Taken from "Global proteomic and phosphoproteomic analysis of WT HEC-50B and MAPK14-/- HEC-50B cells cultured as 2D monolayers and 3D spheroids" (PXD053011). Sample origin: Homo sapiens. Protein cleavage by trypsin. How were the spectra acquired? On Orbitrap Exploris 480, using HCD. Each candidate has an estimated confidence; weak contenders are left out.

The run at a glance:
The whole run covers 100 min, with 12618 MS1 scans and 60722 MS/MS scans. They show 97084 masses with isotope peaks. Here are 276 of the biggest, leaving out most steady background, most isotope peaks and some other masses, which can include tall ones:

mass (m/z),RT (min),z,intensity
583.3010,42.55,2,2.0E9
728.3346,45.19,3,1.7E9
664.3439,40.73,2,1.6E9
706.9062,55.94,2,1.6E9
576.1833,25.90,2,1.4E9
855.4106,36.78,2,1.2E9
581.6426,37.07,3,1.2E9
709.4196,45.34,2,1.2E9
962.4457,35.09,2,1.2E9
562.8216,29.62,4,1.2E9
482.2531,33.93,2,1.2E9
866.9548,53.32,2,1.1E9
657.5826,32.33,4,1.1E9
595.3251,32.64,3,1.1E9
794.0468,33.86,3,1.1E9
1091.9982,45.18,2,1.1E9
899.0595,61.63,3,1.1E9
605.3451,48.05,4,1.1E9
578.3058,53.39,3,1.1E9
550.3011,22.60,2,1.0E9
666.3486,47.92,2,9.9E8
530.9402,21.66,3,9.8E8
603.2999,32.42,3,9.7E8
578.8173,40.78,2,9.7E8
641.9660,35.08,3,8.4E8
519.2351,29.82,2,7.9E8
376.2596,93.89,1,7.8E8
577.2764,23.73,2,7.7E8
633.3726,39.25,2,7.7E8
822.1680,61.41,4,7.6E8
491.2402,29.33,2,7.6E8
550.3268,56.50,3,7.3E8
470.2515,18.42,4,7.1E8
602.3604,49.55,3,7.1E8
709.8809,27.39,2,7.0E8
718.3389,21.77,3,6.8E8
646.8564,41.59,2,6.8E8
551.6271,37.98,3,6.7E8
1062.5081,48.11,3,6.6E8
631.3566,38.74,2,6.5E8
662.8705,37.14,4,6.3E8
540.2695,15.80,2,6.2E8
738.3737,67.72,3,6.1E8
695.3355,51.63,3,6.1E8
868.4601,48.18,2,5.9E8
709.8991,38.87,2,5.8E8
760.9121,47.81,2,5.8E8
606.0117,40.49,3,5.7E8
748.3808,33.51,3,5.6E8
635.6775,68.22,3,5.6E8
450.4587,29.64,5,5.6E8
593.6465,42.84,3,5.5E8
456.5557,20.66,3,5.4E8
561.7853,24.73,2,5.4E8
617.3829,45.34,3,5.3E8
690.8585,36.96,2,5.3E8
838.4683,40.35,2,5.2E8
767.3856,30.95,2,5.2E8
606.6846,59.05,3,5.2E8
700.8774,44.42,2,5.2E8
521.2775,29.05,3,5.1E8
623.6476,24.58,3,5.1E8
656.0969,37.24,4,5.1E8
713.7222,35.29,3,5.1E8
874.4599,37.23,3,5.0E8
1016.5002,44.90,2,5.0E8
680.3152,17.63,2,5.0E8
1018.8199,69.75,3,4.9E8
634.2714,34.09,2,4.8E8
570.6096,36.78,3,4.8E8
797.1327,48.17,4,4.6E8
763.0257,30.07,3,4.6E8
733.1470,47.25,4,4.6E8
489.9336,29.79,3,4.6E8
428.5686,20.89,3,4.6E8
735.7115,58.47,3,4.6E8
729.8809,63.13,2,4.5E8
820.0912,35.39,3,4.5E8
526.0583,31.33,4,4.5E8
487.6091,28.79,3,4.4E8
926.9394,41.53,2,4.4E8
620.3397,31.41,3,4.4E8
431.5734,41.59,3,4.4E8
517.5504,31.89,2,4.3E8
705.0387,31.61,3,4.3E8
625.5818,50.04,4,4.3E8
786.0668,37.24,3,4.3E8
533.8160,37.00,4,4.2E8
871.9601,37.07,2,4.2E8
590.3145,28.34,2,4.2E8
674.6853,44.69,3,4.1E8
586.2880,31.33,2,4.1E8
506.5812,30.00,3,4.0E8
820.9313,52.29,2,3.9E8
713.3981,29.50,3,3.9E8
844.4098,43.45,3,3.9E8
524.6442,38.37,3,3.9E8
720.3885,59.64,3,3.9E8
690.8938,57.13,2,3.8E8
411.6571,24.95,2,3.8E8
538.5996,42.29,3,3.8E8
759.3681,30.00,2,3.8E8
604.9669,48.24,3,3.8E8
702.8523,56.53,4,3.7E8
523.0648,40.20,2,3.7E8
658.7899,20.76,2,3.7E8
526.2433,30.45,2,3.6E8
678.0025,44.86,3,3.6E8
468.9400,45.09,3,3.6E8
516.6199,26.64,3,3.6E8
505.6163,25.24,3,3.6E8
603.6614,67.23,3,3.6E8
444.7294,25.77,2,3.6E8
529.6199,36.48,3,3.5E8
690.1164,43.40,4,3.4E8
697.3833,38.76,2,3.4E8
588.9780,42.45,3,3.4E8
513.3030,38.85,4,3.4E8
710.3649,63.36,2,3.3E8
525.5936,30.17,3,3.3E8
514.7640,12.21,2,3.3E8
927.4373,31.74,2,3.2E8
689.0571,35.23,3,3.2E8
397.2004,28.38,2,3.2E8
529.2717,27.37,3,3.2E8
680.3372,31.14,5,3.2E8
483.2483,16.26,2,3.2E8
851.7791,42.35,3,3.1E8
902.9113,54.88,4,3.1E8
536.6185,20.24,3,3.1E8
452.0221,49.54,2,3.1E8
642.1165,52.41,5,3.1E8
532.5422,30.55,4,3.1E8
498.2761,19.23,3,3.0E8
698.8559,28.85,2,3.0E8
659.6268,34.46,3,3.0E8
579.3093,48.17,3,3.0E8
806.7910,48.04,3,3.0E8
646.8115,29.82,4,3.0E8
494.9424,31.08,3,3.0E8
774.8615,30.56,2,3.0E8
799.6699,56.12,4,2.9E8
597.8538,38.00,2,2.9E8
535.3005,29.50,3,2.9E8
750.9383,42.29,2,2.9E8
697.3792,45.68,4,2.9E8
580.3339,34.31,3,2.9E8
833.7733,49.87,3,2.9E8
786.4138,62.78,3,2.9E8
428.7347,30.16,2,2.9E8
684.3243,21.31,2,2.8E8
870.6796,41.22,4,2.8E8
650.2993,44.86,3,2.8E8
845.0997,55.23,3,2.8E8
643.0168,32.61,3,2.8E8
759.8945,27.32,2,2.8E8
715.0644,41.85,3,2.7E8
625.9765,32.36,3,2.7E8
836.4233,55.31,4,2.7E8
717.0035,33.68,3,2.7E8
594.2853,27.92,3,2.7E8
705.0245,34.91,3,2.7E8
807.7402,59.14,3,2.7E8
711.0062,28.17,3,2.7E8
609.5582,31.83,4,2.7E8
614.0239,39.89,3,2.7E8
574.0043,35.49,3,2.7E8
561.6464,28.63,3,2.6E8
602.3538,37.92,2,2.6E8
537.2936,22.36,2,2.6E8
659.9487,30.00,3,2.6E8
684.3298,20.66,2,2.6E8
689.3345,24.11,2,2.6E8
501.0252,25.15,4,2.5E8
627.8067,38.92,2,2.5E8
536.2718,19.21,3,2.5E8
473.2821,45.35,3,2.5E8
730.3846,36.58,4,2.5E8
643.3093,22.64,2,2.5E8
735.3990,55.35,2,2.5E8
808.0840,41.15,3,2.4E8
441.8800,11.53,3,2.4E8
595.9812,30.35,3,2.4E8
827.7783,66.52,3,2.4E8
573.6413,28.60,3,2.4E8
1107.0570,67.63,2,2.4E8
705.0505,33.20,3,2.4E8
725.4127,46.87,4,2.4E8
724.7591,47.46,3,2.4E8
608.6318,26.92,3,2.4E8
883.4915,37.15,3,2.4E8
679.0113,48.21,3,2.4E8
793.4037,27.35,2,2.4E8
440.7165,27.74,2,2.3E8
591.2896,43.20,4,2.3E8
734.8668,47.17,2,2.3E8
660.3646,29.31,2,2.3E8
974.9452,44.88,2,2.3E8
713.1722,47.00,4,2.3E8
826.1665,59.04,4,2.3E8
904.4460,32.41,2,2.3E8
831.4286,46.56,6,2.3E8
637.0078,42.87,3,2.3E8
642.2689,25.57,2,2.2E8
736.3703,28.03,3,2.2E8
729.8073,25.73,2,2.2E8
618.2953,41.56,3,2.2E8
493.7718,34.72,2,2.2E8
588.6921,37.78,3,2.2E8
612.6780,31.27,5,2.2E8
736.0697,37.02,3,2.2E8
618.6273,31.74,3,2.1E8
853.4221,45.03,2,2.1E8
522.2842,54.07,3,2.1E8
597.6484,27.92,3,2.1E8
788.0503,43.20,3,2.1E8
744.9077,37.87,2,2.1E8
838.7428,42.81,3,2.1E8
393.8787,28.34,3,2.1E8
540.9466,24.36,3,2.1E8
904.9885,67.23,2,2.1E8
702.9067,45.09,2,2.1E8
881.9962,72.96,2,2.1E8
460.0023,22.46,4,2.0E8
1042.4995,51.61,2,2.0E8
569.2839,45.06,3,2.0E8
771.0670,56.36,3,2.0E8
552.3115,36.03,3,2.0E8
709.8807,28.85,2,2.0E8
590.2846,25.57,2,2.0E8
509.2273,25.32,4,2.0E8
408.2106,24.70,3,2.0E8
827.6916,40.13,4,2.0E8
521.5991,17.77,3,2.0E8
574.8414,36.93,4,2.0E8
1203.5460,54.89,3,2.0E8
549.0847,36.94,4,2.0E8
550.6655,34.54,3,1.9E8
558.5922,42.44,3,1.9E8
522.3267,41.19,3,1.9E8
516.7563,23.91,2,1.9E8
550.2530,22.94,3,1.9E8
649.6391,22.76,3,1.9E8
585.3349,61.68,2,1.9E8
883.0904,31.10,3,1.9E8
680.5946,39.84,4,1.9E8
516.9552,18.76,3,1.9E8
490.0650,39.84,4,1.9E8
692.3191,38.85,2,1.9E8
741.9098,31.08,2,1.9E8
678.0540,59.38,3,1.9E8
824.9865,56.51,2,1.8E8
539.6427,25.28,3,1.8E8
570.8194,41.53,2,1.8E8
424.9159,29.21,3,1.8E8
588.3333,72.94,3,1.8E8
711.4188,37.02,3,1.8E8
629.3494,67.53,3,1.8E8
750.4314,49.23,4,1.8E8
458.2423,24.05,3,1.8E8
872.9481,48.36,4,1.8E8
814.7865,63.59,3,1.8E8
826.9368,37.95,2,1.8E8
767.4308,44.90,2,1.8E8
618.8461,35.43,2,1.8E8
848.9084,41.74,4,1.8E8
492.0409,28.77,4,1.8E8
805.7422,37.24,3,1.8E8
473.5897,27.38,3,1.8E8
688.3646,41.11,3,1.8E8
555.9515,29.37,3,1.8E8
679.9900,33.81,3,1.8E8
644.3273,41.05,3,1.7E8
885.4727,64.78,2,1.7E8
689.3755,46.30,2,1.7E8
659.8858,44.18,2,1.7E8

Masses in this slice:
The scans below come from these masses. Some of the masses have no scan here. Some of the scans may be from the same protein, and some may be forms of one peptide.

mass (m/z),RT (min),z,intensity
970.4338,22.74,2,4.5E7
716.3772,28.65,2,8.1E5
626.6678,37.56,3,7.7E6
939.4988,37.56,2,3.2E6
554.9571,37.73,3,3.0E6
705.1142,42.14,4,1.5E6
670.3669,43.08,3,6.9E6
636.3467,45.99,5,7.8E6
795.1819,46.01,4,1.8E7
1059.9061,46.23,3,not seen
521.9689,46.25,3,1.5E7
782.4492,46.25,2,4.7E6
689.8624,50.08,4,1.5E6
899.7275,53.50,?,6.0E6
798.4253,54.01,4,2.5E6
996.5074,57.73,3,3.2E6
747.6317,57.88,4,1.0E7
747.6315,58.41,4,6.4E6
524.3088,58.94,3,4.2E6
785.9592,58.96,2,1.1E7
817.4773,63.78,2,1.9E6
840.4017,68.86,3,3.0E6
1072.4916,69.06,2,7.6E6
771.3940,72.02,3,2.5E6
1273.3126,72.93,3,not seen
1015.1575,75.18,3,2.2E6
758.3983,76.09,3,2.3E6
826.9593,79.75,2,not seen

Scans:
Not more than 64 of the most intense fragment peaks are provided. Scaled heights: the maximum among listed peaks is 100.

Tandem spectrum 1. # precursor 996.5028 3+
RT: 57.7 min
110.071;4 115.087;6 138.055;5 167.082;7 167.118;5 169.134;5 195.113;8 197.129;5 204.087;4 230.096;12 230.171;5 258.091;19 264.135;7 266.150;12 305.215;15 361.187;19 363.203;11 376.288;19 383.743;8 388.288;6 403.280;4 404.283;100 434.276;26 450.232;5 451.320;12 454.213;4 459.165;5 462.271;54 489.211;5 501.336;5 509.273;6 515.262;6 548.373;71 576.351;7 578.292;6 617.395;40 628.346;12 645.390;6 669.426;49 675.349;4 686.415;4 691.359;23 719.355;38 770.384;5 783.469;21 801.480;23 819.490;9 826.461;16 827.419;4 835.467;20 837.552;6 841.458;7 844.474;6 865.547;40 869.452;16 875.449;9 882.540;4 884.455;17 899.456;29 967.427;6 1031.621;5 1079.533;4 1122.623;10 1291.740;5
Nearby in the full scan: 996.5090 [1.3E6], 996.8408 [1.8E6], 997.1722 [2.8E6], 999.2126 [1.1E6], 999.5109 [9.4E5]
What each peak is: 167.118 int PP-CO; 169.134 int PV-CO; 195.113 int PP; 197.129 int PV; 230.096 int PC[+57.0215]-CO; 258.091 int PC[+57.0215]; 266.150 int PPA; 305.215 tag ion; 363.203 int PPAP; 376.288 a1+; 404.283 b1+; 450.232 y5++; 451.320 y1+; 454.213 int PVPC[+57.0215]; 459.165 int PPPS[+79.9663]; 462.271 int PPAPV; 501.336 b2+; 509.273 int PGPSAV; 548.373 y2+; 617.395 y3-H3PO4+; 669.426 b4+; 801.480 y5-H3PO4+; 837.552 a6+; 865.547 b6+; 884.455 y15-H3PO4++; 899.456 y5+; 1122.623 b8+
Interpretation: [+304.2071]-VPPAPVPC[+57.0215]PPPS[+79.9663]PGPSAVPSS[+79.9663]PK[+304.2071]
Certainty: weak
Alternative assignments: [+304.2071]-VPPAPVPC[+57.0215]PPPSPGPS[+79.9663]AVPSS[+79.9663]PK[+304.2071] - weak
The peaks do not settle the modification site.
Protein: BAG family molecular chaperone regulator 3 (BAG3, O95817)

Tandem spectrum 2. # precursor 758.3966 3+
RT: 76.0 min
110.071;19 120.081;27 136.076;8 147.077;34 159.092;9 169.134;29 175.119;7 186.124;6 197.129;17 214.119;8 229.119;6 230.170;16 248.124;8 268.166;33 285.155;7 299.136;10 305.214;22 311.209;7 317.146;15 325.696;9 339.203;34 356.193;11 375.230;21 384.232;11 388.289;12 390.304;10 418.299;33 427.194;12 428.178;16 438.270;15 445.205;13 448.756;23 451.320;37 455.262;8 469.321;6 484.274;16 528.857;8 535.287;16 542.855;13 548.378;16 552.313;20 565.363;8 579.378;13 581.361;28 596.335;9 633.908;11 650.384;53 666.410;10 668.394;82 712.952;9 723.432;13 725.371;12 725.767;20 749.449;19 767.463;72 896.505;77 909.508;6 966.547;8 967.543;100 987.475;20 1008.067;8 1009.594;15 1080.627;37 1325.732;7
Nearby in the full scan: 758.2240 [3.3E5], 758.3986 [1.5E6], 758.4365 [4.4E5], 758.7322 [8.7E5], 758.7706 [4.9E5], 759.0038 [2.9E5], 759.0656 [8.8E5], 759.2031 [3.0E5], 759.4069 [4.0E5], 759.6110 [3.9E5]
What each peak is: 136.076 immonium Y; 147.077 y1+; 169.134 int PV-CO; 186.124 int VN-CO; 197.129 int PV; 214.119 int VN; 229.119 int VE; 248.124 y2+; 268.166 int PVA; 285.155 int AVN; 305.214 tag ion; 317.146 y3-H3PO4+; 339.203 int PVAA; 356.193 int AAVN; 390.304 a1+; 418.299 b1+; 438.270 int PVAAV; 445.205 y4-H3PO4+; 552.313 int PVAAVN; 581.361 b2+; 650.384 b3-H2O+; 668.394 b3+; 749.449 b4-H2O+; 767.463 b4+; 896.505 b5+; 967.543 b6+; 1080.627 b7+
Interpretation: [+304.2071]-IYSVEALPVAAVNVQS[+79.9663]TQ
Certainty: strong
Protein: FAST kinase domain-containing protein 2, mitochondrial (FASTKD2, Q9NYY8)

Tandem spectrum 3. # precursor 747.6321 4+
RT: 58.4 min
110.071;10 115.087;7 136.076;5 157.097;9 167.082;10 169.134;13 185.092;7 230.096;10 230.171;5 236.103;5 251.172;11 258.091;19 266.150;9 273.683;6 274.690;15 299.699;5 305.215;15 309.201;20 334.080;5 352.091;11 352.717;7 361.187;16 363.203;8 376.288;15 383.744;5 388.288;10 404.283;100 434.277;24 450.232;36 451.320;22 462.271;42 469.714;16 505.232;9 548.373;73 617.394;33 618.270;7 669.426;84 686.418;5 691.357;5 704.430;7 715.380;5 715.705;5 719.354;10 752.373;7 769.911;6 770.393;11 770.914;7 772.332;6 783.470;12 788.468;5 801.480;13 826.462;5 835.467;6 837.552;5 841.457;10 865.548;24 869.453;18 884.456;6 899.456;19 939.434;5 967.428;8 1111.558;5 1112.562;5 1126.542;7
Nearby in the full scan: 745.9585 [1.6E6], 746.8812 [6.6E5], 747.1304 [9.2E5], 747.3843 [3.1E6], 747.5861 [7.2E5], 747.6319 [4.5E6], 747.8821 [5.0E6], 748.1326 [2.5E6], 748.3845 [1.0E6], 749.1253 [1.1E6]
What each peak is: 157.097 int PS-CO; 167.082 int PS-H2O; 185.092 int PS; 230.096 int PC[+57.0215]-CO; 258.091 int PC[+57.0215]; 266.150 int PPA; 274.690 y2++; 305.215 tag ion; 309.201 y3-H3PO4++; 334.080 int PSS[+79.9663]-H2O; 352.091 int PSS[+79.9663]; 352.717 y4-H3PO4++; 363.203 int PPAP; 376.288 a1+; 404.283 b1+; 450.232 y5++; 451.320 y1+; 462.271 int PPAPV; 548.373 y2+; 617.394 y3-H3PO4+; 669.426 b4+; 704.430 y4-H3PO4+; 801.480 y5-H3PO4+; 837.552 a6+; 865.548 b6+; 884.456 y15-H3PO4++; 899.456 y5+
Interpretation: [+304.2071]-VPPAPVPC[+57.0215]PPPS[+79.9663]PGPSAVPSS[+79.9663]PK[+304.2071]
Certainty: weak
Alternative assignments: [+304.2071]-VPPAPVPC[+57.0215]PPPSPGPS[+79.9663]AVPSS[+79.9663]PK[+304.2071] - very weak
The peaks do not settle the modification site.
Protein: BAG family molecular chaperone regulator 3 (BAG3, O95817)

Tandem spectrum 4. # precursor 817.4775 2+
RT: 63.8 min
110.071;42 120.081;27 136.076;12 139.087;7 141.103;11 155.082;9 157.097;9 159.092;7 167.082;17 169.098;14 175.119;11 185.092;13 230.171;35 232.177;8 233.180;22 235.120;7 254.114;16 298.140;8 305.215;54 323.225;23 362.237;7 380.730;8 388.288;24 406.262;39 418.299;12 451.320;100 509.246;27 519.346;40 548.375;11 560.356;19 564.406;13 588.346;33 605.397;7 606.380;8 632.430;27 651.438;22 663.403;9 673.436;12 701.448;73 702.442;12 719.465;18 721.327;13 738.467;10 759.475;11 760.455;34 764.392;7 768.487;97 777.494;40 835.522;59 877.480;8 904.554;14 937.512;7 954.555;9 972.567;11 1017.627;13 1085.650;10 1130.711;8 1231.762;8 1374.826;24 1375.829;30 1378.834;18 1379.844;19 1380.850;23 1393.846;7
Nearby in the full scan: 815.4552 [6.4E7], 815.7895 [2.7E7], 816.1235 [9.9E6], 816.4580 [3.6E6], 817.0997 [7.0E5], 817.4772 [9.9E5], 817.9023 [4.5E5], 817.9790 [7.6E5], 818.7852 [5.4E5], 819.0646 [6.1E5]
What each peak is: 305.215 tag ion; 406.262 b1+; 451.320 y1+; 519.346 b2+; 564.406 y2+; 632.430 b3+; 651.438 y3+; 701.448 b4-H3PO4+; 738.467 y4+; 768.487 precursor-H3PO4++; 835.522 y5+; 972.567 b7-H3PO4+; 1017.627 y7-H3PO4+; 1085.650 b8-H3PO4+; 1130.711 y8-H3PO4+
Interpretation: [+304.2071]-TLLS[+79.9663]PSSIK[+304.2071]
Certainty: very strong
Protein: Zinc finger homeobox protein 3 (ZFHX3, Q15911)

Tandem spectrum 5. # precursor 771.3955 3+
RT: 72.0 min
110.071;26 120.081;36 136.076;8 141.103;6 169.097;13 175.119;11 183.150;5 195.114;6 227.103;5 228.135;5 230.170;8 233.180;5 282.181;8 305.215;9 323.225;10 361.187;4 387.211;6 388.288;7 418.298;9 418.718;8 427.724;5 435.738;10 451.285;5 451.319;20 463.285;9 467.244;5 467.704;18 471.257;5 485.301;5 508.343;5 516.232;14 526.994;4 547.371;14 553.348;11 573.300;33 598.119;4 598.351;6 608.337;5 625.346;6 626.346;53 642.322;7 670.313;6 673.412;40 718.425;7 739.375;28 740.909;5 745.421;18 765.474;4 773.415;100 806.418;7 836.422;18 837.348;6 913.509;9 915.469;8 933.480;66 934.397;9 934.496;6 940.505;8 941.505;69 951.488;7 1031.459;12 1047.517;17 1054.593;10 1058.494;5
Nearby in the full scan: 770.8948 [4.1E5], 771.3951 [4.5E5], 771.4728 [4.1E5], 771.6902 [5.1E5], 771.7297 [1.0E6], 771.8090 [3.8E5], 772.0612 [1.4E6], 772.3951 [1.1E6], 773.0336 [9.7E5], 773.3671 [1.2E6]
What each peak is: 120.081 immonium F; 136.076 immonium Y; 141.103 int PA-CO; 169.097 int PA; 175.119 y1+; 195.114 int PP; 228.135 int LN; 282.181 int PAI; 305.215 tag ion; 418.718 y8-H3PO4++; 463.285 b2+; 467.244 y9-H3PO4++; 467.704 y8++; 516.232 y9++; 573.300 y5+; 598.351 a3+; 608.337 b3-H2O+; 626.346 b3+; 642.322 y6-H3PO4+; 739.375 y7-H3PO4+; 745.421 a4+; 773.415 b4+; 836.422 y8-H3PO4+; 837.348 y7+; 913.509 a6+; 933.480 y9-H3PO4+; 934.397 y8+; 941.505 b6+; 1031.459 y9+; 1047.517 y10-H3PO4+; 1054.593 b7+
Interpretation: [+304.2071]-GTYFPAILNPPPS[+79.9663]PATER
Certainty: very strong
Protein: Low-density lipoprotein receptor-related protein 6 (LRP6, O75581)

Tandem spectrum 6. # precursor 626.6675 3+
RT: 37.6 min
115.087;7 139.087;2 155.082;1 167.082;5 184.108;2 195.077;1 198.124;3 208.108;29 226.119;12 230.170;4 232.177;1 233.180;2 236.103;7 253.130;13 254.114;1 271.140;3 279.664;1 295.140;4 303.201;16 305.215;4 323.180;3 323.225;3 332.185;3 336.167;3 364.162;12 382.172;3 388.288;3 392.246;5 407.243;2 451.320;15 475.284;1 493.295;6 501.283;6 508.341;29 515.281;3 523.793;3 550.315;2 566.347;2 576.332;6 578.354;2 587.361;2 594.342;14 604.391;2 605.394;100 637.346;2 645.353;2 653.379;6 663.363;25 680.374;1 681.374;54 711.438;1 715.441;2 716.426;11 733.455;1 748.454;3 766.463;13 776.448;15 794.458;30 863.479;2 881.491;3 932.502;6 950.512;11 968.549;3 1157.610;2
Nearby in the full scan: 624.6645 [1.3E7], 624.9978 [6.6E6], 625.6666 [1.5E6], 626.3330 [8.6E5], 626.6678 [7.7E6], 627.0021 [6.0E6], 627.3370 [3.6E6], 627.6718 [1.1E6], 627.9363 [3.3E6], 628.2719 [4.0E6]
What each peak is: 155.082 int PG; 198.124 int PQ-CO; 226.119 int PQ; 303.201 y3++; 305.215 tag ion; 392.246 b1+; 407.243 y5-NH3++; 451.320 y1+; 475.284 b2-H2O+; 493.295 b2+; 508.341 y2+; 566.347 a3+; 576.332 b3-H2O+; 594.342 b3+; 605.394 y3+; 653.379 a4+; 663.363 b4-H2O+; 681.374 b4+; 715.441 y4-H2O+; 716.426 y4-NH3+; 733.455 y4+; 766.463 a5+; 776.448 b5-H2O+; 794.458 b5+; 863.479 b6-H2O+; 881.491 b6+; 950.512 b7-H3PO4+
Interpretation: [+304.2071]-STTSISS[+79.9663]PQPGK[+304.2071]
Certainty: very strong
Protein: Drebrin-like protein (DBNL, Q9UJU6)

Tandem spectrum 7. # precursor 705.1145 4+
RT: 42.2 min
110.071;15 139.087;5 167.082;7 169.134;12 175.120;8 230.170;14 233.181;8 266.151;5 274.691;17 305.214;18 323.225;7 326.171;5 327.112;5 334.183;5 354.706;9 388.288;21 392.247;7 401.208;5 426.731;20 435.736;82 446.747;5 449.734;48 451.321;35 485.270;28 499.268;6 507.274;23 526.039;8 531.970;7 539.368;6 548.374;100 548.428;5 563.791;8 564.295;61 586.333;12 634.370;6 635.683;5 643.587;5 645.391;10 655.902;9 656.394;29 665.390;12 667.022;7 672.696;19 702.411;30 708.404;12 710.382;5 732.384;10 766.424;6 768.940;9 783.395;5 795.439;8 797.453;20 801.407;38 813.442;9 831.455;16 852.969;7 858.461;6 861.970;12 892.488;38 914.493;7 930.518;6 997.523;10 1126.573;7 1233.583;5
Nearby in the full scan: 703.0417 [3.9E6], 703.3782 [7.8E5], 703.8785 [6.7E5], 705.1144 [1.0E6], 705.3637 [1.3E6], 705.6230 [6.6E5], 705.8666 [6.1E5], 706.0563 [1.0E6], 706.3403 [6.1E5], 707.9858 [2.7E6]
What each peak is: 274.691 y2++; 305.214 tag ion; 326.171 int PVE; 354.706 y3++; 392.247 b1+; 446.747 y5++; 451.321 y1+; 507.274 b2+; 531.970 y9+++; 548.374 y2+; 564.295 b3+; 645.391 int PK[+304.2071]D; 702.411 int GPK[+304.2071]D; 708.404 y3+; 732.384 b5+; 768.940 y8++; 795.439 y4+; 797.453 y9++; 801.407 b6-H3PO4+; 852.969 y10-H2O++; 861.970 y10++; 892.488 y5+; 914.493 b13-H3PO4++; 997.523 b8-H3PO4+; 1126.573 b9-H3PO4+
Interpretation: [+304.2071]-SDGPAS[+79.9663]PVEGPK[+304.2071]DPSC[+57.0215]PK[+304.2071]
Certainty: very strong
Protein: Zinc finger homeobox protein 3 (ZFHX3, Q15911)

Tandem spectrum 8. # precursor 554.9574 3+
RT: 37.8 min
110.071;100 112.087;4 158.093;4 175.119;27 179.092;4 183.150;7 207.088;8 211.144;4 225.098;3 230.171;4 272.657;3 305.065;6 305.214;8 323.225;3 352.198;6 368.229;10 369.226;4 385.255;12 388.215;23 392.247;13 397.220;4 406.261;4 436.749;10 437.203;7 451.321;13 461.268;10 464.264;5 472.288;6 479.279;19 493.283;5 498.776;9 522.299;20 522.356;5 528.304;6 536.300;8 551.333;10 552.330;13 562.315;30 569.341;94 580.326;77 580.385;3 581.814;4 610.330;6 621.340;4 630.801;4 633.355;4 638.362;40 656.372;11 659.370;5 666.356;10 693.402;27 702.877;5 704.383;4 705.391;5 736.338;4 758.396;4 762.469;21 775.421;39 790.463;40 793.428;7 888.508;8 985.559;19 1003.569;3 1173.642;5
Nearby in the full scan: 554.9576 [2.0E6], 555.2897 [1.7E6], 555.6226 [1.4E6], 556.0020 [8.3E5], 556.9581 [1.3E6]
What each peak is: 110.071 immonium H; 112.087 immonium R-NH3; 158.093 y1-NH3+; 175.119 y1+; 183.150 int PL-CO; 211.144 int PL; 305.065 int HS[+79.9663]; 305.214 tag ion; 368.229 y3-NH3+; 385.255 y3+; 388.215 y7-H3PO4++; 392.247 b1+; 437.203 y7++; 461.268 b2-H2O+; 464.264 b6++; 472.288 y4+; 479.279 b2+; 493.283 y9-H3PO4++; 498.776 b7-H3PO4++; 522.299 precursor-H3PO4+++; 551.333 y5-H2O+; 552.330 a3+; 562.315 b3-H2O+; 569.341 y5+; 580.326 b3+; 630.801 b9-H2O++; 638.362 y6-H3PO4+; 659.370 b4-H2O+; 736.338 y6+; 762.469 a5+; 775.421 y7-H3PO4+; 790.463 b5+; 888.508 y8-H3PO4+; 985.559 y9-H3PO4+; 1173.642 y11-H3PO4+
Interpretation: [+304.2071]-SSTPLHS[+79.9663]PSPIR
Certainty: very strong
Protein: BAG family molecular chaperone regulator 3 (BAG3, O95817)

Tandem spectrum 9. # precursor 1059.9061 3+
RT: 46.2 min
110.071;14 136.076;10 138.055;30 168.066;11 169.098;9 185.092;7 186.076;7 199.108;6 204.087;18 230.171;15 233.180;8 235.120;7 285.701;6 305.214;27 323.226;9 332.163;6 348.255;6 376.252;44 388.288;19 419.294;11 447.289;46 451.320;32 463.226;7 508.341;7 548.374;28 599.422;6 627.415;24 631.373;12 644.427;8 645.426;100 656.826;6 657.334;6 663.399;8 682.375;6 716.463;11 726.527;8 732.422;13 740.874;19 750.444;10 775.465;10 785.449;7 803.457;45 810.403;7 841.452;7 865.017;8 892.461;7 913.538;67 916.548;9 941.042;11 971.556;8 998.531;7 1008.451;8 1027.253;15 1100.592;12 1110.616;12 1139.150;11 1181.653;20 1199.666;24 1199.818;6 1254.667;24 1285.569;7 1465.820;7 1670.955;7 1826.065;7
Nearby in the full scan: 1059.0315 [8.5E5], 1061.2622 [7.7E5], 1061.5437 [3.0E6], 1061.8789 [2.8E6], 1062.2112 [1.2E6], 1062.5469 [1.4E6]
What each peak is: 169.098 int AP; 185.092 int PS; 305.214 tag ion; 348.255 a1+; 376.252 b1+; 419.294 a2+; 447.289 b2+; 451.320 y1+; 548.374 y2+; 627.415 y3-H2O+; 631.373 b4+; 645.426 y3+; 716.463 y4+; 732.422 b5+; 775.465 a6+; 785.449 b6-H2O+; 803.457 b6+; 865.017 y11++; 913.538 y12++; 916.548 y6+; 941.042 b14-H3PO4++; 971.556 b8+; 1027.253 precursor-H3PO4+++; 1100.592 b9+; 1139.150 y17-H3PO4++; 1181.653 y9-H2O+; 1199.666 y9+; 1254.667 b11-H3PO4+; 1826.065 y12+
Interpretation: [+304.2071]-AAPSTAPAEAT[+79.9663]PPK[+304.2071]PGEAEAPPK[+304.2071]
Certainty: very strong
Protein: BAG family molecular chaperone regulator 3 (BAG3, O95817)

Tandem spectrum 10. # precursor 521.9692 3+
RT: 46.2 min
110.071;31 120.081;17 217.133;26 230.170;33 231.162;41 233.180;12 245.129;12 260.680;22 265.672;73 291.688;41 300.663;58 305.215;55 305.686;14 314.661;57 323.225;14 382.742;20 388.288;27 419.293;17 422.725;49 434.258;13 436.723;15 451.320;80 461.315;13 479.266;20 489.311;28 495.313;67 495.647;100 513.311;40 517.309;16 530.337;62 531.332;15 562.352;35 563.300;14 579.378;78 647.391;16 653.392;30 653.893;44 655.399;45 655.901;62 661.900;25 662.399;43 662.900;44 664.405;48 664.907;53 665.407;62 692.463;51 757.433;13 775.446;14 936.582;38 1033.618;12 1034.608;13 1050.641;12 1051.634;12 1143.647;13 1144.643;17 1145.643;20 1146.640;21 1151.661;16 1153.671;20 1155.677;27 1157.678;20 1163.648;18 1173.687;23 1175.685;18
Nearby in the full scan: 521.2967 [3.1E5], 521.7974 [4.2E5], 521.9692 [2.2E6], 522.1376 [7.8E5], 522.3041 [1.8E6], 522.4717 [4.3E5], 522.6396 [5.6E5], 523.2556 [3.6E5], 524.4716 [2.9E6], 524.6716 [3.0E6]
What each peak is: 120.081 immonium F; 231.162 b1++; 265.672 b2-H3PO4++; 305.215 tag ion; 314.661 b2++; 436.723 b4++; 451.320 y1+; 461.315 b1+; 489.311 precursor-H3PO4+++; 530.337 b2-H3PO4+; 562.352 y2-NH3+; 579.378 y2+; 692.463 y3+; 936.582 y5+
Interpretation: [+304.2071]-RS[+79.9663]PFLQK[+304.2071]
Certainty: very strong
Protein: Drebrin-like protein (DBNL, Q9UJU6)

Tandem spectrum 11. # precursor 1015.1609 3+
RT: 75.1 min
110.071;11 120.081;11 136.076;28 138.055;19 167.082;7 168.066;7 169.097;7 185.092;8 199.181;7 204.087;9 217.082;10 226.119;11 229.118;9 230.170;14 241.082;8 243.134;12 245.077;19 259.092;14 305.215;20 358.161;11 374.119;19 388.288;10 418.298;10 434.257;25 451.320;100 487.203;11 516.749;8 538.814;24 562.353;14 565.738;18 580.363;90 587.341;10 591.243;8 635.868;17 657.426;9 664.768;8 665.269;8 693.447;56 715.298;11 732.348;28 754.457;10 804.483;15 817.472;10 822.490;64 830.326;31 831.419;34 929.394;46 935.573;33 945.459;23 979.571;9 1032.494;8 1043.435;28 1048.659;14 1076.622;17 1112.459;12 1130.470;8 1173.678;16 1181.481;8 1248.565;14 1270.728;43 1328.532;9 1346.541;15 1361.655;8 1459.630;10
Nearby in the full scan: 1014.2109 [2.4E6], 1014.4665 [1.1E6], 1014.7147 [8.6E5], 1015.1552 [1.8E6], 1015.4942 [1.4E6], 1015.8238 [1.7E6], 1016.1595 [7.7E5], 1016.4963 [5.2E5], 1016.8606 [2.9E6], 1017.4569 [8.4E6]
What each peak is: 136.076 immonium Y; 217.082 int SE; 229.118 int LD; 241.082 int EE-H2O; 243.134 int EL; 245.077 int ED; 259.092 int EE; 305.215 tag ion; 358.161 int ELD; 374.119 int DEE; 451.320 y1+; 487.203 int ELDE; 562.353 y2-H2O+; 580.363 y2+; 693.447 y3+; 715.298 b3+; 732.348 b4-H3PO4+; 804.483 y4-H2O+; 822.490 y4+; 830.326 b4+; 831.419 b5-H3PO4+; 929.394 b5+; 935.573 y5+; 945.459 b6-H3PO4+; 1032.494 b7-H3PO4+; 1043.435 b6+; 1048.659 y6+; 1112.459 b7-H2O+; 1130.470 b7+; 1248.565 b9-H3PO4+; 1328.532 b9-H2O+; 1346.541 b9+; 1361.655 b10-H3PO4+; 1459.630 b10+
Interpretation: [+304.2071]-S[+79.9663]NEDVNSSELDEEYLIELEK[+304.2071]
Certainty: very strong
Protein: Tetratricopeptide repeat protein 1 (TTC1, Q99614)

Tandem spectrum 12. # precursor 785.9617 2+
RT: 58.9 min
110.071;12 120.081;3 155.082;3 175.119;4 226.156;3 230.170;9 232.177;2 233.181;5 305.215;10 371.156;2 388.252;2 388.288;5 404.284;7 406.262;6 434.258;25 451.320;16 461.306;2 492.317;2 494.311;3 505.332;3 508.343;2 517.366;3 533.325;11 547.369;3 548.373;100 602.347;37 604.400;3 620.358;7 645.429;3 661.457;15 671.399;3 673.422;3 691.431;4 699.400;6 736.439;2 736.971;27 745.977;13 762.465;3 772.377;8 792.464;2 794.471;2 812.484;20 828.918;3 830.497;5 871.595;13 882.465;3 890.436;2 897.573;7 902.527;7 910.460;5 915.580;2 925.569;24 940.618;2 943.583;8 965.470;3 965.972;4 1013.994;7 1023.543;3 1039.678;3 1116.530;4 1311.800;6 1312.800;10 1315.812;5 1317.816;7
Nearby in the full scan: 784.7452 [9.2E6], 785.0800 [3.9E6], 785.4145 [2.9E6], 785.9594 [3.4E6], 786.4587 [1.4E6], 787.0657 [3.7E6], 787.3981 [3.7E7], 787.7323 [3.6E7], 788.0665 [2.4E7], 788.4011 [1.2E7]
What each peak is: 305.215 tag ion; 406.262 a1+; 434.258 b1+; 451.320 y1+; 505.332 a2+; 533.325 b2+; 548.373 y2+; 602.347 b3-H3PO4+; 661.457 y3+; 699.400 b4-H3PO4+; 736.971 precursor-H3PO4++; 812.484 b5-H3PO4+; 871.595 y5+; 882.465 a5+; 910.460 b5+; 925.569 b6-H3PO4+; 940.618 y6-H3PO4+; 1023.543 b6+; 1039.678 y7-H3PO4+
Interpretation: [+304.2071]-EVS[+79.9663]PLLPK[+304.2071]
Certainty: very strong
Protein: Zinc finger homeobox protein 3 (ZFHX3, Q15911)

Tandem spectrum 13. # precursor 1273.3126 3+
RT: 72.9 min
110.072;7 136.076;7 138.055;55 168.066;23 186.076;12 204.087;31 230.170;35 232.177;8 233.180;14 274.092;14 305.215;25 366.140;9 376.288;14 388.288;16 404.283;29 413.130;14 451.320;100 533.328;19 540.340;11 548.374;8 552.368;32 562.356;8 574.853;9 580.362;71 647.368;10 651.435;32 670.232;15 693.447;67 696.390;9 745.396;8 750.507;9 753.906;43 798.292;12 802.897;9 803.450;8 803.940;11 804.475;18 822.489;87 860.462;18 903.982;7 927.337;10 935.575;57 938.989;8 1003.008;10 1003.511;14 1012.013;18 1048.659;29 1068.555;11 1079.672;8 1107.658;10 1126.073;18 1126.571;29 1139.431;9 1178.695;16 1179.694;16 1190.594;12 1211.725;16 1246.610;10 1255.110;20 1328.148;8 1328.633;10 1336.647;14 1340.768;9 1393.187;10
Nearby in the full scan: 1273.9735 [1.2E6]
Compared with scan 11, the neutral mass is about 774.46 Da heavier. The peaks in common include scan 11's y1+, y2+, y3+, y4+, y5+ and y6+.
What each peak is: 136.076 immonium Y; 305.215 tag ion; 376.288 a1+; 404.283 b1+; 451.320 y1+; 533.328 b2+; 540.340 b4++; 562.356 y2-H2O+; 574.853 b5-H3PO4++; 580.362 y2+; 647.368 b3+; 693.447 y3+; 696.390 b7-H3PO4++; 753.906 b8-H3PO4++; 802.897 b8++; 803.450 b9-H3PO4++; 804.475 y4-H2O+; 822.489 y4+; 860.462 b10-H3PO4++; 903.982 b11-H3PO4++; 935.575 y5+; 1012.013 b13-H3PO4++; 1048.659 y6+; 1068.555 b14-H3PO4++; 1079.672 b4+; 1126.073 b15-H3PO4++; 1126.571 b15-H3PO4++ 13C; 1190.594 b16-H3PO4++; 1211.725 y7+; 1255.110 b17-H3PO4++; 1336.647 b18-H3PO4++; 1340.768 y8+; 1393.187 b19-H3PO4++
Interpretation: [+304.2071]-VENK[+304.2071]S[+79.9663]NEDVNSSELDEEYLIELEK[+304.2071]
Certainty: very strong
Protein: Tetratricopeptide repeat protein 1 (TTC1, Q99614)

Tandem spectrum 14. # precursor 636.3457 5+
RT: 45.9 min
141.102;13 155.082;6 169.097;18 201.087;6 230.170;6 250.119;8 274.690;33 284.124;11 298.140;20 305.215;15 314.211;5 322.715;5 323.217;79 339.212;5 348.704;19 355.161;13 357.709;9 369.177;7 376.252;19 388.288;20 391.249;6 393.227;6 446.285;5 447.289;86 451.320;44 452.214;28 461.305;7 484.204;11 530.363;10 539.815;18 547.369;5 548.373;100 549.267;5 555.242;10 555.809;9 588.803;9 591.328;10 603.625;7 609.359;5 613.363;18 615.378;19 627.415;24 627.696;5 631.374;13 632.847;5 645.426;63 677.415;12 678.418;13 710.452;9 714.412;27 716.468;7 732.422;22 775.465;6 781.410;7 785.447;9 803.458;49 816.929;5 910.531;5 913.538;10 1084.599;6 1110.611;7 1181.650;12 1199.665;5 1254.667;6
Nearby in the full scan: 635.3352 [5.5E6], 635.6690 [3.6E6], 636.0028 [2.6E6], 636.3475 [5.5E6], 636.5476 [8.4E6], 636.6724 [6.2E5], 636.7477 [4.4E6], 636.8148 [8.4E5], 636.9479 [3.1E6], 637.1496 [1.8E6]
Same neutral mass as scan 9, at another charge and at about the same time. The peaks in common include scan 9's b5+, b6+, y1+, y2+, y3+, y4+, y9+ and y12++.
What each peak is: 141.102 int AP-CO; 155.082 int PG; 169.097 int AP; 201.087 int AE; 274.690 y2++; 284.124 int PGE; 298.140 int PAE; 305.215 tag ion; 323.217 y3++; 355.161 int PGEA; 369.177 int APAE; 376.252 b1+; 447.289 b2+; 451.320 y1+; 484.204 int PGEAE; 530.363 y2-H2O+; 548.373 y2+; 555.242 int PGEAEA; 591.328 y9-H2O++; 609.359 y12+++; 613.363 b4-H2O+; 627.415 y3-H2O+; 631.374 b4+; 645.426 y3+; 714.412 b5-H2O+; 716.468 y4+; 732.422 b5+; 775.465 a6+; 785.447 b6-H2O+; 803.458 b6+; 910.531 int PPK[+304.2071]PGE; 913.538 y12++; 1084.599 y8-H2O+; 1181.650 y9-H2O+; 1199.665 y9+; 1254.667 b11-H3PO4+
Interpretation: [+304.2071]-AAPSTAPAEAT[+79.9663]PPK[+304.2071]PGEAEAPPK[+304.2071]
Certainty: very strong
Protein: BAG family molecular chaperone regulator 3 (BAG3, O95817)

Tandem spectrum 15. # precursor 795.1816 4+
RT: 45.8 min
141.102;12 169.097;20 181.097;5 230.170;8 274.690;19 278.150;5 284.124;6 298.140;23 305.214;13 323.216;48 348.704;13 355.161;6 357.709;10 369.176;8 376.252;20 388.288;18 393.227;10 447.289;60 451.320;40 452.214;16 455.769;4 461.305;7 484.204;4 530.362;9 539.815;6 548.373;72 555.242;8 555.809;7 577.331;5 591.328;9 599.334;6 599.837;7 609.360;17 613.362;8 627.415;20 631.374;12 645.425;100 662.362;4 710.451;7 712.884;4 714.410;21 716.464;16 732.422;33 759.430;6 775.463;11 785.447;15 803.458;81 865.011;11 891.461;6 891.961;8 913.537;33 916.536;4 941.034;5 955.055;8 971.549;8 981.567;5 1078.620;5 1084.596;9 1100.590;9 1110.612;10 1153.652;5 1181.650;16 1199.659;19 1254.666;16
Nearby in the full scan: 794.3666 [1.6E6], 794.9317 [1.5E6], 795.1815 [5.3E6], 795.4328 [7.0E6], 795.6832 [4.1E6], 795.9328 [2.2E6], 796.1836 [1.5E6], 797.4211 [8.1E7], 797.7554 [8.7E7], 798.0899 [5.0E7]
The same neutral mass as scan 9, in a different charge state and at about the same time. The peaks in common include scan 9's y1+, y2+, y3+, y4+, y6+, y9+, y11++ and y12++.
What each peak is: 141.102 int AP-CO; 169.097 int AP; 274.690 y2++; 284.124 int PGE; 298.140 int PAE; 305.214 tag ion; 323.216 y3++; 355.161 int PGEA; 369.176 int APAE; 376.252 b1+; 447.289 b2+; 451.320 y1+; 484.204 int PGEAE; 530.362 y2-H2O+; 548.373 y2+; 555.242 int PGEAEA; 591.328 y9-H2O++; 609.360 y12+++; 613.362 b4-H2O+; 627.415 y3-H2O+; 631.374 b4+; 645.425 y3+; 714.410 b5-H2O+; 716.464 y4+; 732.422 b5+; 775.463 a6+; 785.447 b6-H2O+; 803.458 b6+; 865.011 y11++; 913.537 y12++; 916.536 y6+; 941.034 b14-H3PO4++; 955.055 y13-H3PO4++; 971.549 b8+; 1084.596 y8-H2O+; 1100.590 b9+; 1181.650 y9-H2O+; 1199.659 y9+; 1254.666 b11-H3PO4+
Interpretation: [+304.2071]-AAPSTAPAEAT[+79.9663]PPK[+304.2071]PGEAEAPPK[+304.2071]
Certainty: very strong
Protein: BAG family molecular chaperone regulator 3 (BAG3, O95817)

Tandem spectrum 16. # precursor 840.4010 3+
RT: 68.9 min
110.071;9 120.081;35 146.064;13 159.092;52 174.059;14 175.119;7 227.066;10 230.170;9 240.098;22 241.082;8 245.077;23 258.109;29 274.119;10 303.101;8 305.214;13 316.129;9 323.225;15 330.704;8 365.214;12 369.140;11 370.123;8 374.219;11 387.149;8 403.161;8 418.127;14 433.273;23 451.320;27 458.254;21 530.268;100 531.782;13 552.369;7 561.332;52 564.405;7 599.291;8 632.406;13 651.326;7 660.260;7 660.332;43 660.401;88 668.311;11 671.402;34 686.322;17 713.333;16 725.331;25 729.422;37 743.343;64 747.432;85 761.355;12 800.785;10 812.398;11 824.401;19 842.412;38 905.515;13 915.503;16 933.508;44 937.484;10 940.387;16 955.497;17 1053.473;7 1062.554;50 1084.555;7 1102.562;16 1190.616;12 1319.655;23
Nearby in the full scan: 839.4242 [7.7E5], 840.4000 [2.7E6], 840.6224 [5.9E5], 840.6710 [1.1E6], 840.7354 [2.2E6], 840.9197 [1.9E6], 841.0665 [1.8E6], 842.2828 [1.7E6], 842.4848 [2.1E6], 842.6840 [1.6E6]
What each peak is: 120.081 immonium F; 159.092 immonium W; 175.119 y1+; 240.098 int EQ-H2O; 258.109 int EQ; 274.119 int SW; 305.214 tag ion; 316.129 int WE; 369.140 int EQE-H2O; 387.149 int EQE; 403.161 int SWE; 433.273 b1+; 530.268 y6+; 561.332 b2+; 599.291 y7-H3PO4+; 632.406 a3+; 660.401 b3+; 686.322 y8-H3PO4+; 729.422 b4-H2O+; 743.343 y9-H3PO4+; 747.432 b4+; 842.412 y10-H3PO4+; 905.515 a5+; 915.503 b5-H2O+; 933.508 b5+; 940.387 y10+; 955.497 y11-H3PO4+; 1053.473 y11+; 1062.554 b6+; 1102.562 y12-H3PO4+; 1190.616 b7+; 1319.655 b8+
Interpretation: [+304.2071]-QQVSWEQEFLVGSS[+79.9663]PGGSGR
Certainty: strong
Alternative assignments: [+304.2071]-QQVSWEQEFLVGS[+79.9663]SPGGSGR - very weak
The peaks do not settle the modification site.
Protein: Spindlin interactor and repressor of chromatin-binding protein (SPINDOC, Q9BUA3)

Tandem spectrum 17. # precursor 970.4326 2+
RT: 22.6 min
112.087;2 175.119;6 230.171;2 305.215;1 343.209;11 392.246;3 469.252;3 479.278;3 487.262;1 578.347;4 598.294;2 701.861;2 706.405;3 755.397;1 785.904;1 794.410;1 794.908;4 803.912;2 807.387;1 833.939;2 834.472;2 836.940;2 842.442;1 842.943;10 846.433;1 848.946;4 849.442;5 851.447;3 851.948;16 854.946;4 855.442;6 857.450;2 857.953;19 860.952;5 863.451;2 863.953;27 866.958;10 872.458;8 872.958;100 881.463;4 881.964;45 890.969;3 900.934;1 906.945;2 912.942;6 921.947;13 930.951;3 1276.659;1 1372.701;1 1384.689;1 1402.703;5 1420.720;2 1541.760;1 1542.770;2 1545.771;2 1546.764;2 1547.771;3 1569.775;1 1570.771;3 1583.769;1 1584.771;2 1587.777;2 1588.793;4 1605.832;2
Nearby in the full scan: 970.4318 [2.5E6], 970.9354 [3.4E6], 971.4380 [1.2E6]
What each peak is: 112.087 immonium R-NH3; 175.119 y1+; 305.215 tag ion; 343.209 y3+; 392.246 b1+; 469.252 y5-H3PO4+; 479.278 b2+; 578.347 b3+; 598.294 y6-H3PO4+; 706.405 b4+
Interpretation: [+304.2071]-SSVQGAS[+79.9663]SREGS[+79.9663]PAR
Certainty: weak
Alternative assignments: [+304.2071]-SSVQGASS[+79.9663]REGS[+79.9663]PAR - very weak; [+304.2071]-SSVQGAS[+79.9663]S[+79.9663]REGSPAR - very weak
The peaks do not settle the modification site.
Protein: BAG family molecular chaperone regulator 3 (BAG3, O95817)

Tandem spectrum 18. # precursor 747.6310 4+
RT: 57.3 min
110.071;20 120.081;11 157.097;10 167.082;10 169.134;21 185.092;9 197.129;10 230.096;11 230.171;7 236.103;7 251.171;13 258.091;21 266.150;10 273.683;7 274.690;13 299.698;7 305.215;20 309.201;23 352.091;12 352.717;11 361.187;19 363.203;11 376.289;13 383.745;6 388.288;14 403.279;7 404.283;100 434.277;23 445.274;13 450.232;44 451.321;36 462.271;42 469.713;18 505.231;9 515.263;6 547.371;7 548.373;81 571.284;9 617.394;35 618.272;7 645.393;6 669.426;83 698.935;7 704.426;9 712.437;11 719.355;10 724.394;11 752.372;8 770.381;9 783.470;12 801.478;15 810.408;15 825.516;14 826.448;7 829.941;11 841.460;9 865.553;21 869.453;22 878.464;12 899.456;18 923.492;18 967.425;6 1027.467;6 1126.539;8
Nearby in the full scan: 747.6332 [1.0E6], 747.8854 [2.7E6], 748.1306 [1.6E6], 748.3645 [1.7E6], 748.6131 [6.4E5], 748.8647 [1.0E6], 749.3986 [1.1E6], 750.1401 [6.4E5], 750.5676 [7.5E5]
What each peak is: 157.097 int PS-CO; 167.082 int PS-H2O; 169.134 int PV-CO; 185.092 int PS; 197.129 int PV; 230.096 int PC[+57.0215]-CO; 258.091 int PC[+57.0215]; 266.150 int PPA; 274.690 y2++; 305.215 tag ion; 309.201 y3-H3PO4++; 352.091 int PSS[+79.9663]; 352.717 y4-H3PO4++; 363.203 int PPAP; 376.289 a1+; 404.283 b1+; 450.232 y5++; 451.321 y1+; 462.271 int PPAPV; 548.373 y2+; 617.394 y3-H3PO4+; 669.426 b4+; 704.426 y4-H3PO4+; 801.478 y5-H3PO4+; 865.553 b6+; 899.456 y5+
Interpretation: [+304.2071]-VPPAPVPC[+57.0215]PPPS[+79.9663]PGPSAVPSS[+79.9663]PK[+304.2071]
Certainty: weak
Alternative assignments: [+304.2071]-VPPAPVPC[+57.0215]PPPSPGPS[+79.9663]AVPSS[+79.9663]PK[+304.2071] - very weak
The peaks do not settle the modification site.
Protein: BAG family molecular chaperone regulator 3 (BAG3, O95817)

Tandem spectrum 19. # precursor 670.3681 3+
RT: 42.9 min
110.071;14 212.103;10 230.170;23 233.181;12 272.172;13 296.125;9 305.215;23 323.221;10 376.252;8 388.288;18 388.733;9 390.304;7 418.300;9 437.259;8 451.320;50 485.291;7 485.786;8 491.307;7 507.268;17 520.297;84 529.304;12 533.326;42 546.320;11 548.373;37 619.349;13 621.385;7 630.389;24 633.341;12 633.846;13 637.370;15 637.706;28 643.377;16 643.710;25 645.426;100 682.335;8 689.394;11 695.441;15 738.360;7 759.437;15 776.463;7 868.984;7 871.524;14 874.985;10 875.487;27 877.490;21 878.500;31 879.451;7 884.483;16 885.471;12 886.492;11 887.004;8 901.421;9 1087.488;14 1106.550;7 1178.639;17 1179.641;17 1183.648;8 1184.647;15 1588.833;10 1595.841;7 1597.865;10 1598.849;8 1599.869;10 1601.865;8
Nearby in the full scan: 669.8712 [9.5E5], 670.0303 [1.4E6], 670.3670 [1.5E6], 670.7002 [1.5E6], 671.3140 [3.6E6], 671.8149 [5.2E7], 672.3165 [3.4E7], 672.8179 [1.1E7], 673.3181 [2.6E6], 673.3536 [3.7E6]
What each peak is: 305.215 tag ion; 323.221 y3++; 388.733 b4++; 390.304 a1+; 418.300 b1+; 437.259 b5++; 451.320 y1+; 485.786 b6++; 520.297 b7-H3PO4++; 533.326 b2+; 548.373 y2+; 633.341 b9-H3PO4++; 633.846 b9-H3PO4++ 13C; 637.370 precursor-H3PO4+++; 637.706 precursor-H3PO4+++ 13C; 645.426 y3+; 682.335 b9++; 689.394 y10-H3PO4++; 759.437 b4-NH3+; 776.463 b4+; 871.524 y5+
Interpretation: [+304.2071]-IDSRPPS[+79.9663]PEPPK[+304.2071] selected as M+1
Certainty: very strong
Protein: Zinc finger homeobox protein 3 (ZFHX3, Q15911)

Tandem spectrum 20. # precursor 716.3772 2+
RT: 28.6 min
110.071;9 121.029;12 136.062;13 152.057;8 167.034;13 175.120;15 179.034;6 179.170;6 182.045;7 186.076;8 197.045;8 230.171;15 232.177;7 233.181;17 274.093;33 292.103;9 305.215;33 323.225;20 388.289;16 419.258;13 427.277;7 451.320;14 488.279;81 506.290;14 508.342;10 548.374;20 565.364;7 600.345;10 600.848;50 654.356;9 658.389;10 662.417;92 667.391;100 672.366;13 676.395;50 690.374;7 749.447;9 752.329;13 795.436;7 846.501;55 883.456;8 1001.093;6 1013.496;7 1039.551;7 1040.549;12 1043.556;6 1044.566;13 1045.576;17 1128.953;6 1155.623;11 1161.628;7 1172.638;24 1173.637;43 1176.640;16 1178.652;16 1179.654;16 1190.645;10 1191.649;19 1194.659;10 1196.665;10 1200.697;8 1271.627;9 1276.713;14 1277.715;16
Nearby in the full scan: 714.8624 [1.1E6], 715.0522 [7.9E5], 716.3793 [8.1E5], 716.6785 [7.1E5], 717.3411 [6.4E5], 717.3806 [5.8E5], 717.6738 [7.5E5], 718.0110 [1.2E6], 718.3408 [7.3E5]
What each peak is: 305.215 tag ion; 419.258 b1+; 451.320 y1+; 488.279 b2-H3PO4+; 508.342 y2+; 565.364 y3+; 662.417 y4+; 667.391 precursor-H3PO4++; 672.366 b4-H3PO4+; 749.447 y5+; 752.329 b4-H2O+; 846.501 y6+; 883.456 b7-H3PO4+; 1013.496 y7+
Interpretation: [+304.2071]-NS[+79.9663]PSPGGK[+304.2071]
Certainty: very strong
Protein: Transmembrane protein 53 (TMEM53, Q6P2H8)

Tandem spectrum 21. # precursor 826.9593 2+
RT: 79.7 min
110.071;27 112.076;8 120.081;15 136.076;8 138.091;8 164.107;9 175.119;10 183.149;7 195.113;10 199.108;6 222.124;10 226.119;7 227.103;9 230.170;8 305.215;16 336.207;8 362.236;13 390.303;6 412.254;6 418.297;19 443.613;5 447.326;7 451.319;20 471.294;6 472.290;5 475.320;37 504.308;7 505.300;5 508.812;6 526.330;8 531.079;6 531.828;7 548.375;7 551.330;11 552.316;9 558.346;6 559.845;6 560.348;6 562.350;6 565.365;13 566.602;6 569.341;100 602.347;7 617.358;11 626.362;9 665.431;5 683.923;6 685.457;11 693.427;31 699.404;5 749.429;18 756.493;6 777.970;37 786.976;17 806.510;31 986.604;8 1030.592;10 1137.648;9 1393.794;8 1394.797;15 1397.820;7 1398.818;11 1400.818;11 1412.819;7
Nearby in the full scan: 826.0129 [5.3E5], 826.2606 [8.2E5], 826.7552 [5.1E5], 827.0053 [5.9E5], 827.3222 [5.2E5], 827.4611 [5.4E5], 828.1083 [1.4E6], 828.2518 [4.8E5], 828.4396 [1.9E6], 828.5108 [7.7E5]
What each peak is: 120.081 immonium F; 175.119 y1+; 195.113 int PP; 305.215 tag ion; 390.303 a1+; 418.297 b1+; 472.290 y4+; 551.330 y5-H2O+; 552.316 y5-NH3+; 565.365 b2+; 569.341 y5+; 665.431 a3+; 693.427 b3+; 749.429 y7-H3PO4+; 777.970 precursor-H3PO4++; 806.510 b4+; 986.604 b6-H3PO4+; 1137.648 y10-H3PO4+
Interpretation: [+304.2071]-LFQLPT[+79.9663]PPLSR
Certainty: very strong
Protein: Choline/ethanolaminephosphotransferase 1 (CEPT1, Q9Y6K0)

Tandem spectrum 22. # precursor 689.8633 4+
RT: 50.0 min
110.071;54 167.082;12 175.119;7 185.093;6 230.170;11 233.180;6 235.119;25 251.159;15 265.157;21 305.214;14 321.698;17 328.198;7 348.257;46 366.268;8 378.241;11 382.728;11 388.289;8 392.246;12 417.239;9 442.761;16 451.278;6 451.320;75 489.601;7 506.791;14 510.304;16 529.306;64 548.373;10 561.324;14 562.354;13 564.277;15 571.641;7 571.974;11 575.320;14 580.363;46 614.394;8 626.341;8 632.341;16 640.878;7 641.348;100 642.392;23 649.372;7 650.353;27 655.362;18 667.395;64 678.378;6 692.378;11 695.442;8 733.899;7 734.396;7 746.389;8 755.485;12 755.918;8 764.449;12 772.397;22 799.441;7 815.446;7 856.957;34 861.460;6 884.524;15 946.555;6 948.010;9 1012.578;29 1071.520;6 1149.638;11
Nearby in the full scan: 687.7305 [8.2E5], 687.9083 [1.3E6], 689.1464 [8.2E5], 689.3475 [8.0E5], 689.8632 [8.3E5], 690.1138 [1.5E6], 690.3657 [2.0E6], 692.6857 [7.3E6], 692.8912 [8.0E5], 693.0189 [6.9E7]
What each peak is: 110.071 immonium H; 167.082 int PS-H2O; 185.093 int PS; 235.119 int HP; 265.157 b2++; 305.214 tag ion; 321.698 b3++; 378.241 b4++; 382.728 y4++; 392.246 b1+; 417.239 y5-H3PO4++; 442.761 b5++; 451.320 y1+; 506.791 b6++; 529.306 b2+; 562.354 y2-H2O+; 564.277 int PHTLD; 571.641 b12+++; 571.974 b12+++ 13C; 575.320 b7++; 580.363 y2+; 614.394 a3+; 642.392 b3+; 667.395 y3+; 692.378 b9++; 733.899 b10-H2O++; 734.396 b10-NH3++; 764.449 y4+; 799.441 b11++; 856.957 b12++; 884.524 b5+; 946.555 y6-H3PO4+; 948.010 b14-H3PO4++; 1012.578 b6+; 1149.638 b7+
Interpretation: [+304.2071]-SHILEQHPHTLDLS[+79.9663]PSEK[+304.2071]
Certainty: very strong
Protein: Spindlin interactor and repressor of chromatin-binding protein (SPINDOC, Q9BUA3)

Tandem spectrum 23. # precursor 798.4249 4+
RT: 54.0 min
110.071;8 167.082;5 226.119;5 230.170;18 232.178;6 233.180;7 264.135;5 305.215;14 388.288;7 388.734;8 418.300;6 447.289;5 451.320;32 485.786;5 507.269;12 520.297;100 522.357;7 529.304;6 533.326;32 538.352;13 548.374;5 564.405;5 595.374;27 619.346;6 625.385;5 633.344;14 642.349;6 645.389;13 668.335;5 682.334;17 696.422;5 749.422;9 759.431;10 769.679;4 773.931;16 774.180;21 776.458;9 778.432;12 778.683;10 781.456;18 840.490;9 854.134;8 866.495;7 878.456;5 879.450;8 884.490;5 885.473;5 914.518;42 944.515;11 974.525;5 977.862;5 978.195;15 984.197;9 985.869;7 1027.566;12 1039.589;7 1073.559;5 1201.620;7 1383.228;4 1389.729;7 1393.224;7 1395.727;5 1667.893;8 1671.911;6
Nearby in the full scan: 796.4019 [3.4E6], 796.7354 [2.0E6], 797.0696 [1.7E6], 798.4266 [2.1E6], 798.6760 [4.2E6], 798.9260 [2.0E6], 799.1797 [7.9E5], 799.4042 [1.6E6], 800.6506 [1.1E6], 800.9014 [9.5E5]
What each peak is: 305.215 tag ion; 388.734 b4++; 418.300 b1+; 451.320 y1+; 485.786 b6++; 520.297 b7-H3PO4++; 533.326 b2+; 538.352 y2+; 595.374 y3+; 633.344 b9-H3PO4++; 682.334 b9++; 759.431 b4-NH3+; 773.931 precursor-H3PO4++++; 774.180 precursor-H3PO4++++ 13C; 776.458 b4+; 781.456 y4+; 914.518 y10++; 944.515 y5+; 1027.566 y12++; 1039.589 b7-H3PO4+; 1073.559 y6+; 1201.620 y7+
Interpretation: [+304.2071]-IDSRPPS[+79.9663]PEPPK[+304.2071]QEYWGSK[+304.2071]
Certainty: very strong
Protein: Zinc finger homeobox protein 3 (ZFHX3, Q15911)

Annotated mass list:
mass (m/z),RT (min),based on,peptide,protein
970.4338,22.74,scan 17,[+304.2071]-SSVQGAS[+79.9663]SREGS[+79.9663]PAR (site uncertain),BAG3
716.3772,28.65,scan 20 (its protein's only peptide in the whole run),[+304.2071]-NS[+79.9663]PSPGGK[+304.2071],TMEM53 (rests on one peptide)
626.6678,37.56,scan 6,[+304.2071]-STTSISS[+79.9663]PQPGK[+304.2071],DBNL
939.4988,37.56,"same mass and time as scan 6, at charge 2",[+304.2071]-STTSISS[+79.9663]PQPGK[+304.2071],DBNL
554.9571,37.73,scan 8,[+304.2071]-SSTPLHS[+79.9663]PSPIR,BAG3
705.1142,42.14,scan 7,[+304.2071]-SDGPAS[+79.9663]PVEGPK[+304.2071]DPSC[+57.0215]PK[+304.2071],ZFHX3
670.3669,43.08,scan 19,[+304.2071]-IDSRPPS[+79.9663]PEPPK[+304.2071] selected as M+1,ZFHX3
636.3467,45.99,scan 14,[+304.2071]-AAPSTAPAEAT[+79.9663]PPK[+304.2071]PGEAEAPPK[+304.2071],BAG3
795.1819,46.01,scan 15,[+304.2071]-AAPSTAPAEAT[+79.9663]PPK[+304.2071]PGEAEAPPK[+304.2071],BAG3
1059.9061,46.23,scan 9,[+304.2071]-AAPSTAPAEAT[+79.9663]PPK[+304.2071]PGEAEAPPK[+304.2071],BAG3
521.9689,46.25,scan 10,[+304.2071]-RS[+79.9663]PFLQK[+304.2071],DBNL
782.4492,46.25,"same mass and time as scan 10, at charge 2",[+304.2071]-RS[+79.9663]PFLQK[+304.2071],DBNL
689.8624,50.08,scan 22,[+304.2071]-SHILEQHPHTLDLS[+79.9663]PSEK[+304.2071],SPINDOC
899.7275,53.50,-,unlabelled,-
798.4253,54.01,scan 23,[+304.2071]-IDSRPPS[+79.9663]PEPPK[+304.2071]QEYWGSK[+304.2071],ZFHX3
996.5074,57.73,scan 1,[+304.2071]-VPPAPVPC[+57.0215]PPPS[+79.9663]PGPSAVPSS[+79.9663]PK[+304.2071] (site uncertain),BAG3
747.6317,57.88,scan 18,[+304.2071]-VPPAPVPC[+57.0215]PPPS[+79.9663]PGPSAVPSS[+79.9663]PK[+304.2071] (site uncertain),BAG3
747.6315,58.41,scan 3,[+304.2071]-VPPAPVPC[+57.0215]PPPS[+79.9663]PGPSAVPSS[+79.9663]PK[+304.2071] (site uncertain),BAG3
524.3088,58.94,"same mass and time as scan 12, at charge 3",[+304.2071]-EVS[+79.9663]PLLPK[+304.2071],ZFHX3
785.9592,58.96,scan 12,[+304.2071]-EVS[+79.9663]PLLPK[+304.2071],ZFHX3
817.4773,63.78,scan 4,[+304.2071]-TLLS[+79.9663]PSSIK[+304.2071],ZFHX3
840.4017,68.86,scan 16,[+304.2071]-QQVSWEQEFLVGSS[+79.9663]PGGSGR (site uncertain),SPINDOC
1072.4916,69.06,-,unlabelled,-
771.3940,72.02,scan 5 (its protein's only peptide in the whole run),[+304.2071]-GTYFPAILNPPPS[+79.9663]PATER,LRP6 (rests on one peptide)
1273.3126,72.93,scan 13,[+304.2071]-VENK[+304.2071]S[+79.9663]NEDVNSSELDEEYLIELEK[+304.2071],TTC1
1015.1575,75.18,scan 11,[+304.2071]-S[+79.9663]NEDVNSSELDEEYLIELEK[+304.2071],TTC1
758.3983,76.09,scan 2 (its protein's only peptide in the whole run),[+304.2071]-IYSVEALPVAAVNVQS[+79.9663]TQ,FASTKD2 (rests on one peptide)
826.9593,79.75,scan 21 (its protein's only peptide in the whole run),[+304.2071]-LFQLPT[+79.9663]PPLSR,CEPT1 (rests on one peptide)

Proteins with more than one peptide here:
- Scans 1, 3, 8, 9, 14, 15, 17 and 18: 4 peptides of BAG family molecular chaperone regulator 3 (BAG3, O95817). These scans cover residues 268-294, 366-388 and 396-418 of its 575 residues.
- Scans 4, 7, 12, 19 and 23: 5 peptides of Zinc finger homeobox protein 3 (ZFHX3, Q15911). These scans cover residues 2224-2242, 2798-2806, 3430-3437 and 3672-3689 of its 3703 residues.
- Scans 6 and 10: 2 peptides of Drebrin-like protein (DBNL, Q9UJU6). These scans cover residues 269-280 and 282-288 of its 430 residues.
- Scans 11 and 13: 2 peptides of Tetratricopeptide repeat protein 1 (TTC1, Q99614). These scans cover residues 79-102 of its 292 residues.
- Scans 16 and 22: 2 peptides of Spindlin interactor and repressor of chromatin-binding protein (SPINDOC, Q9BUA3). These scans cover residues 69-88 and 108-125 of its 381 residues.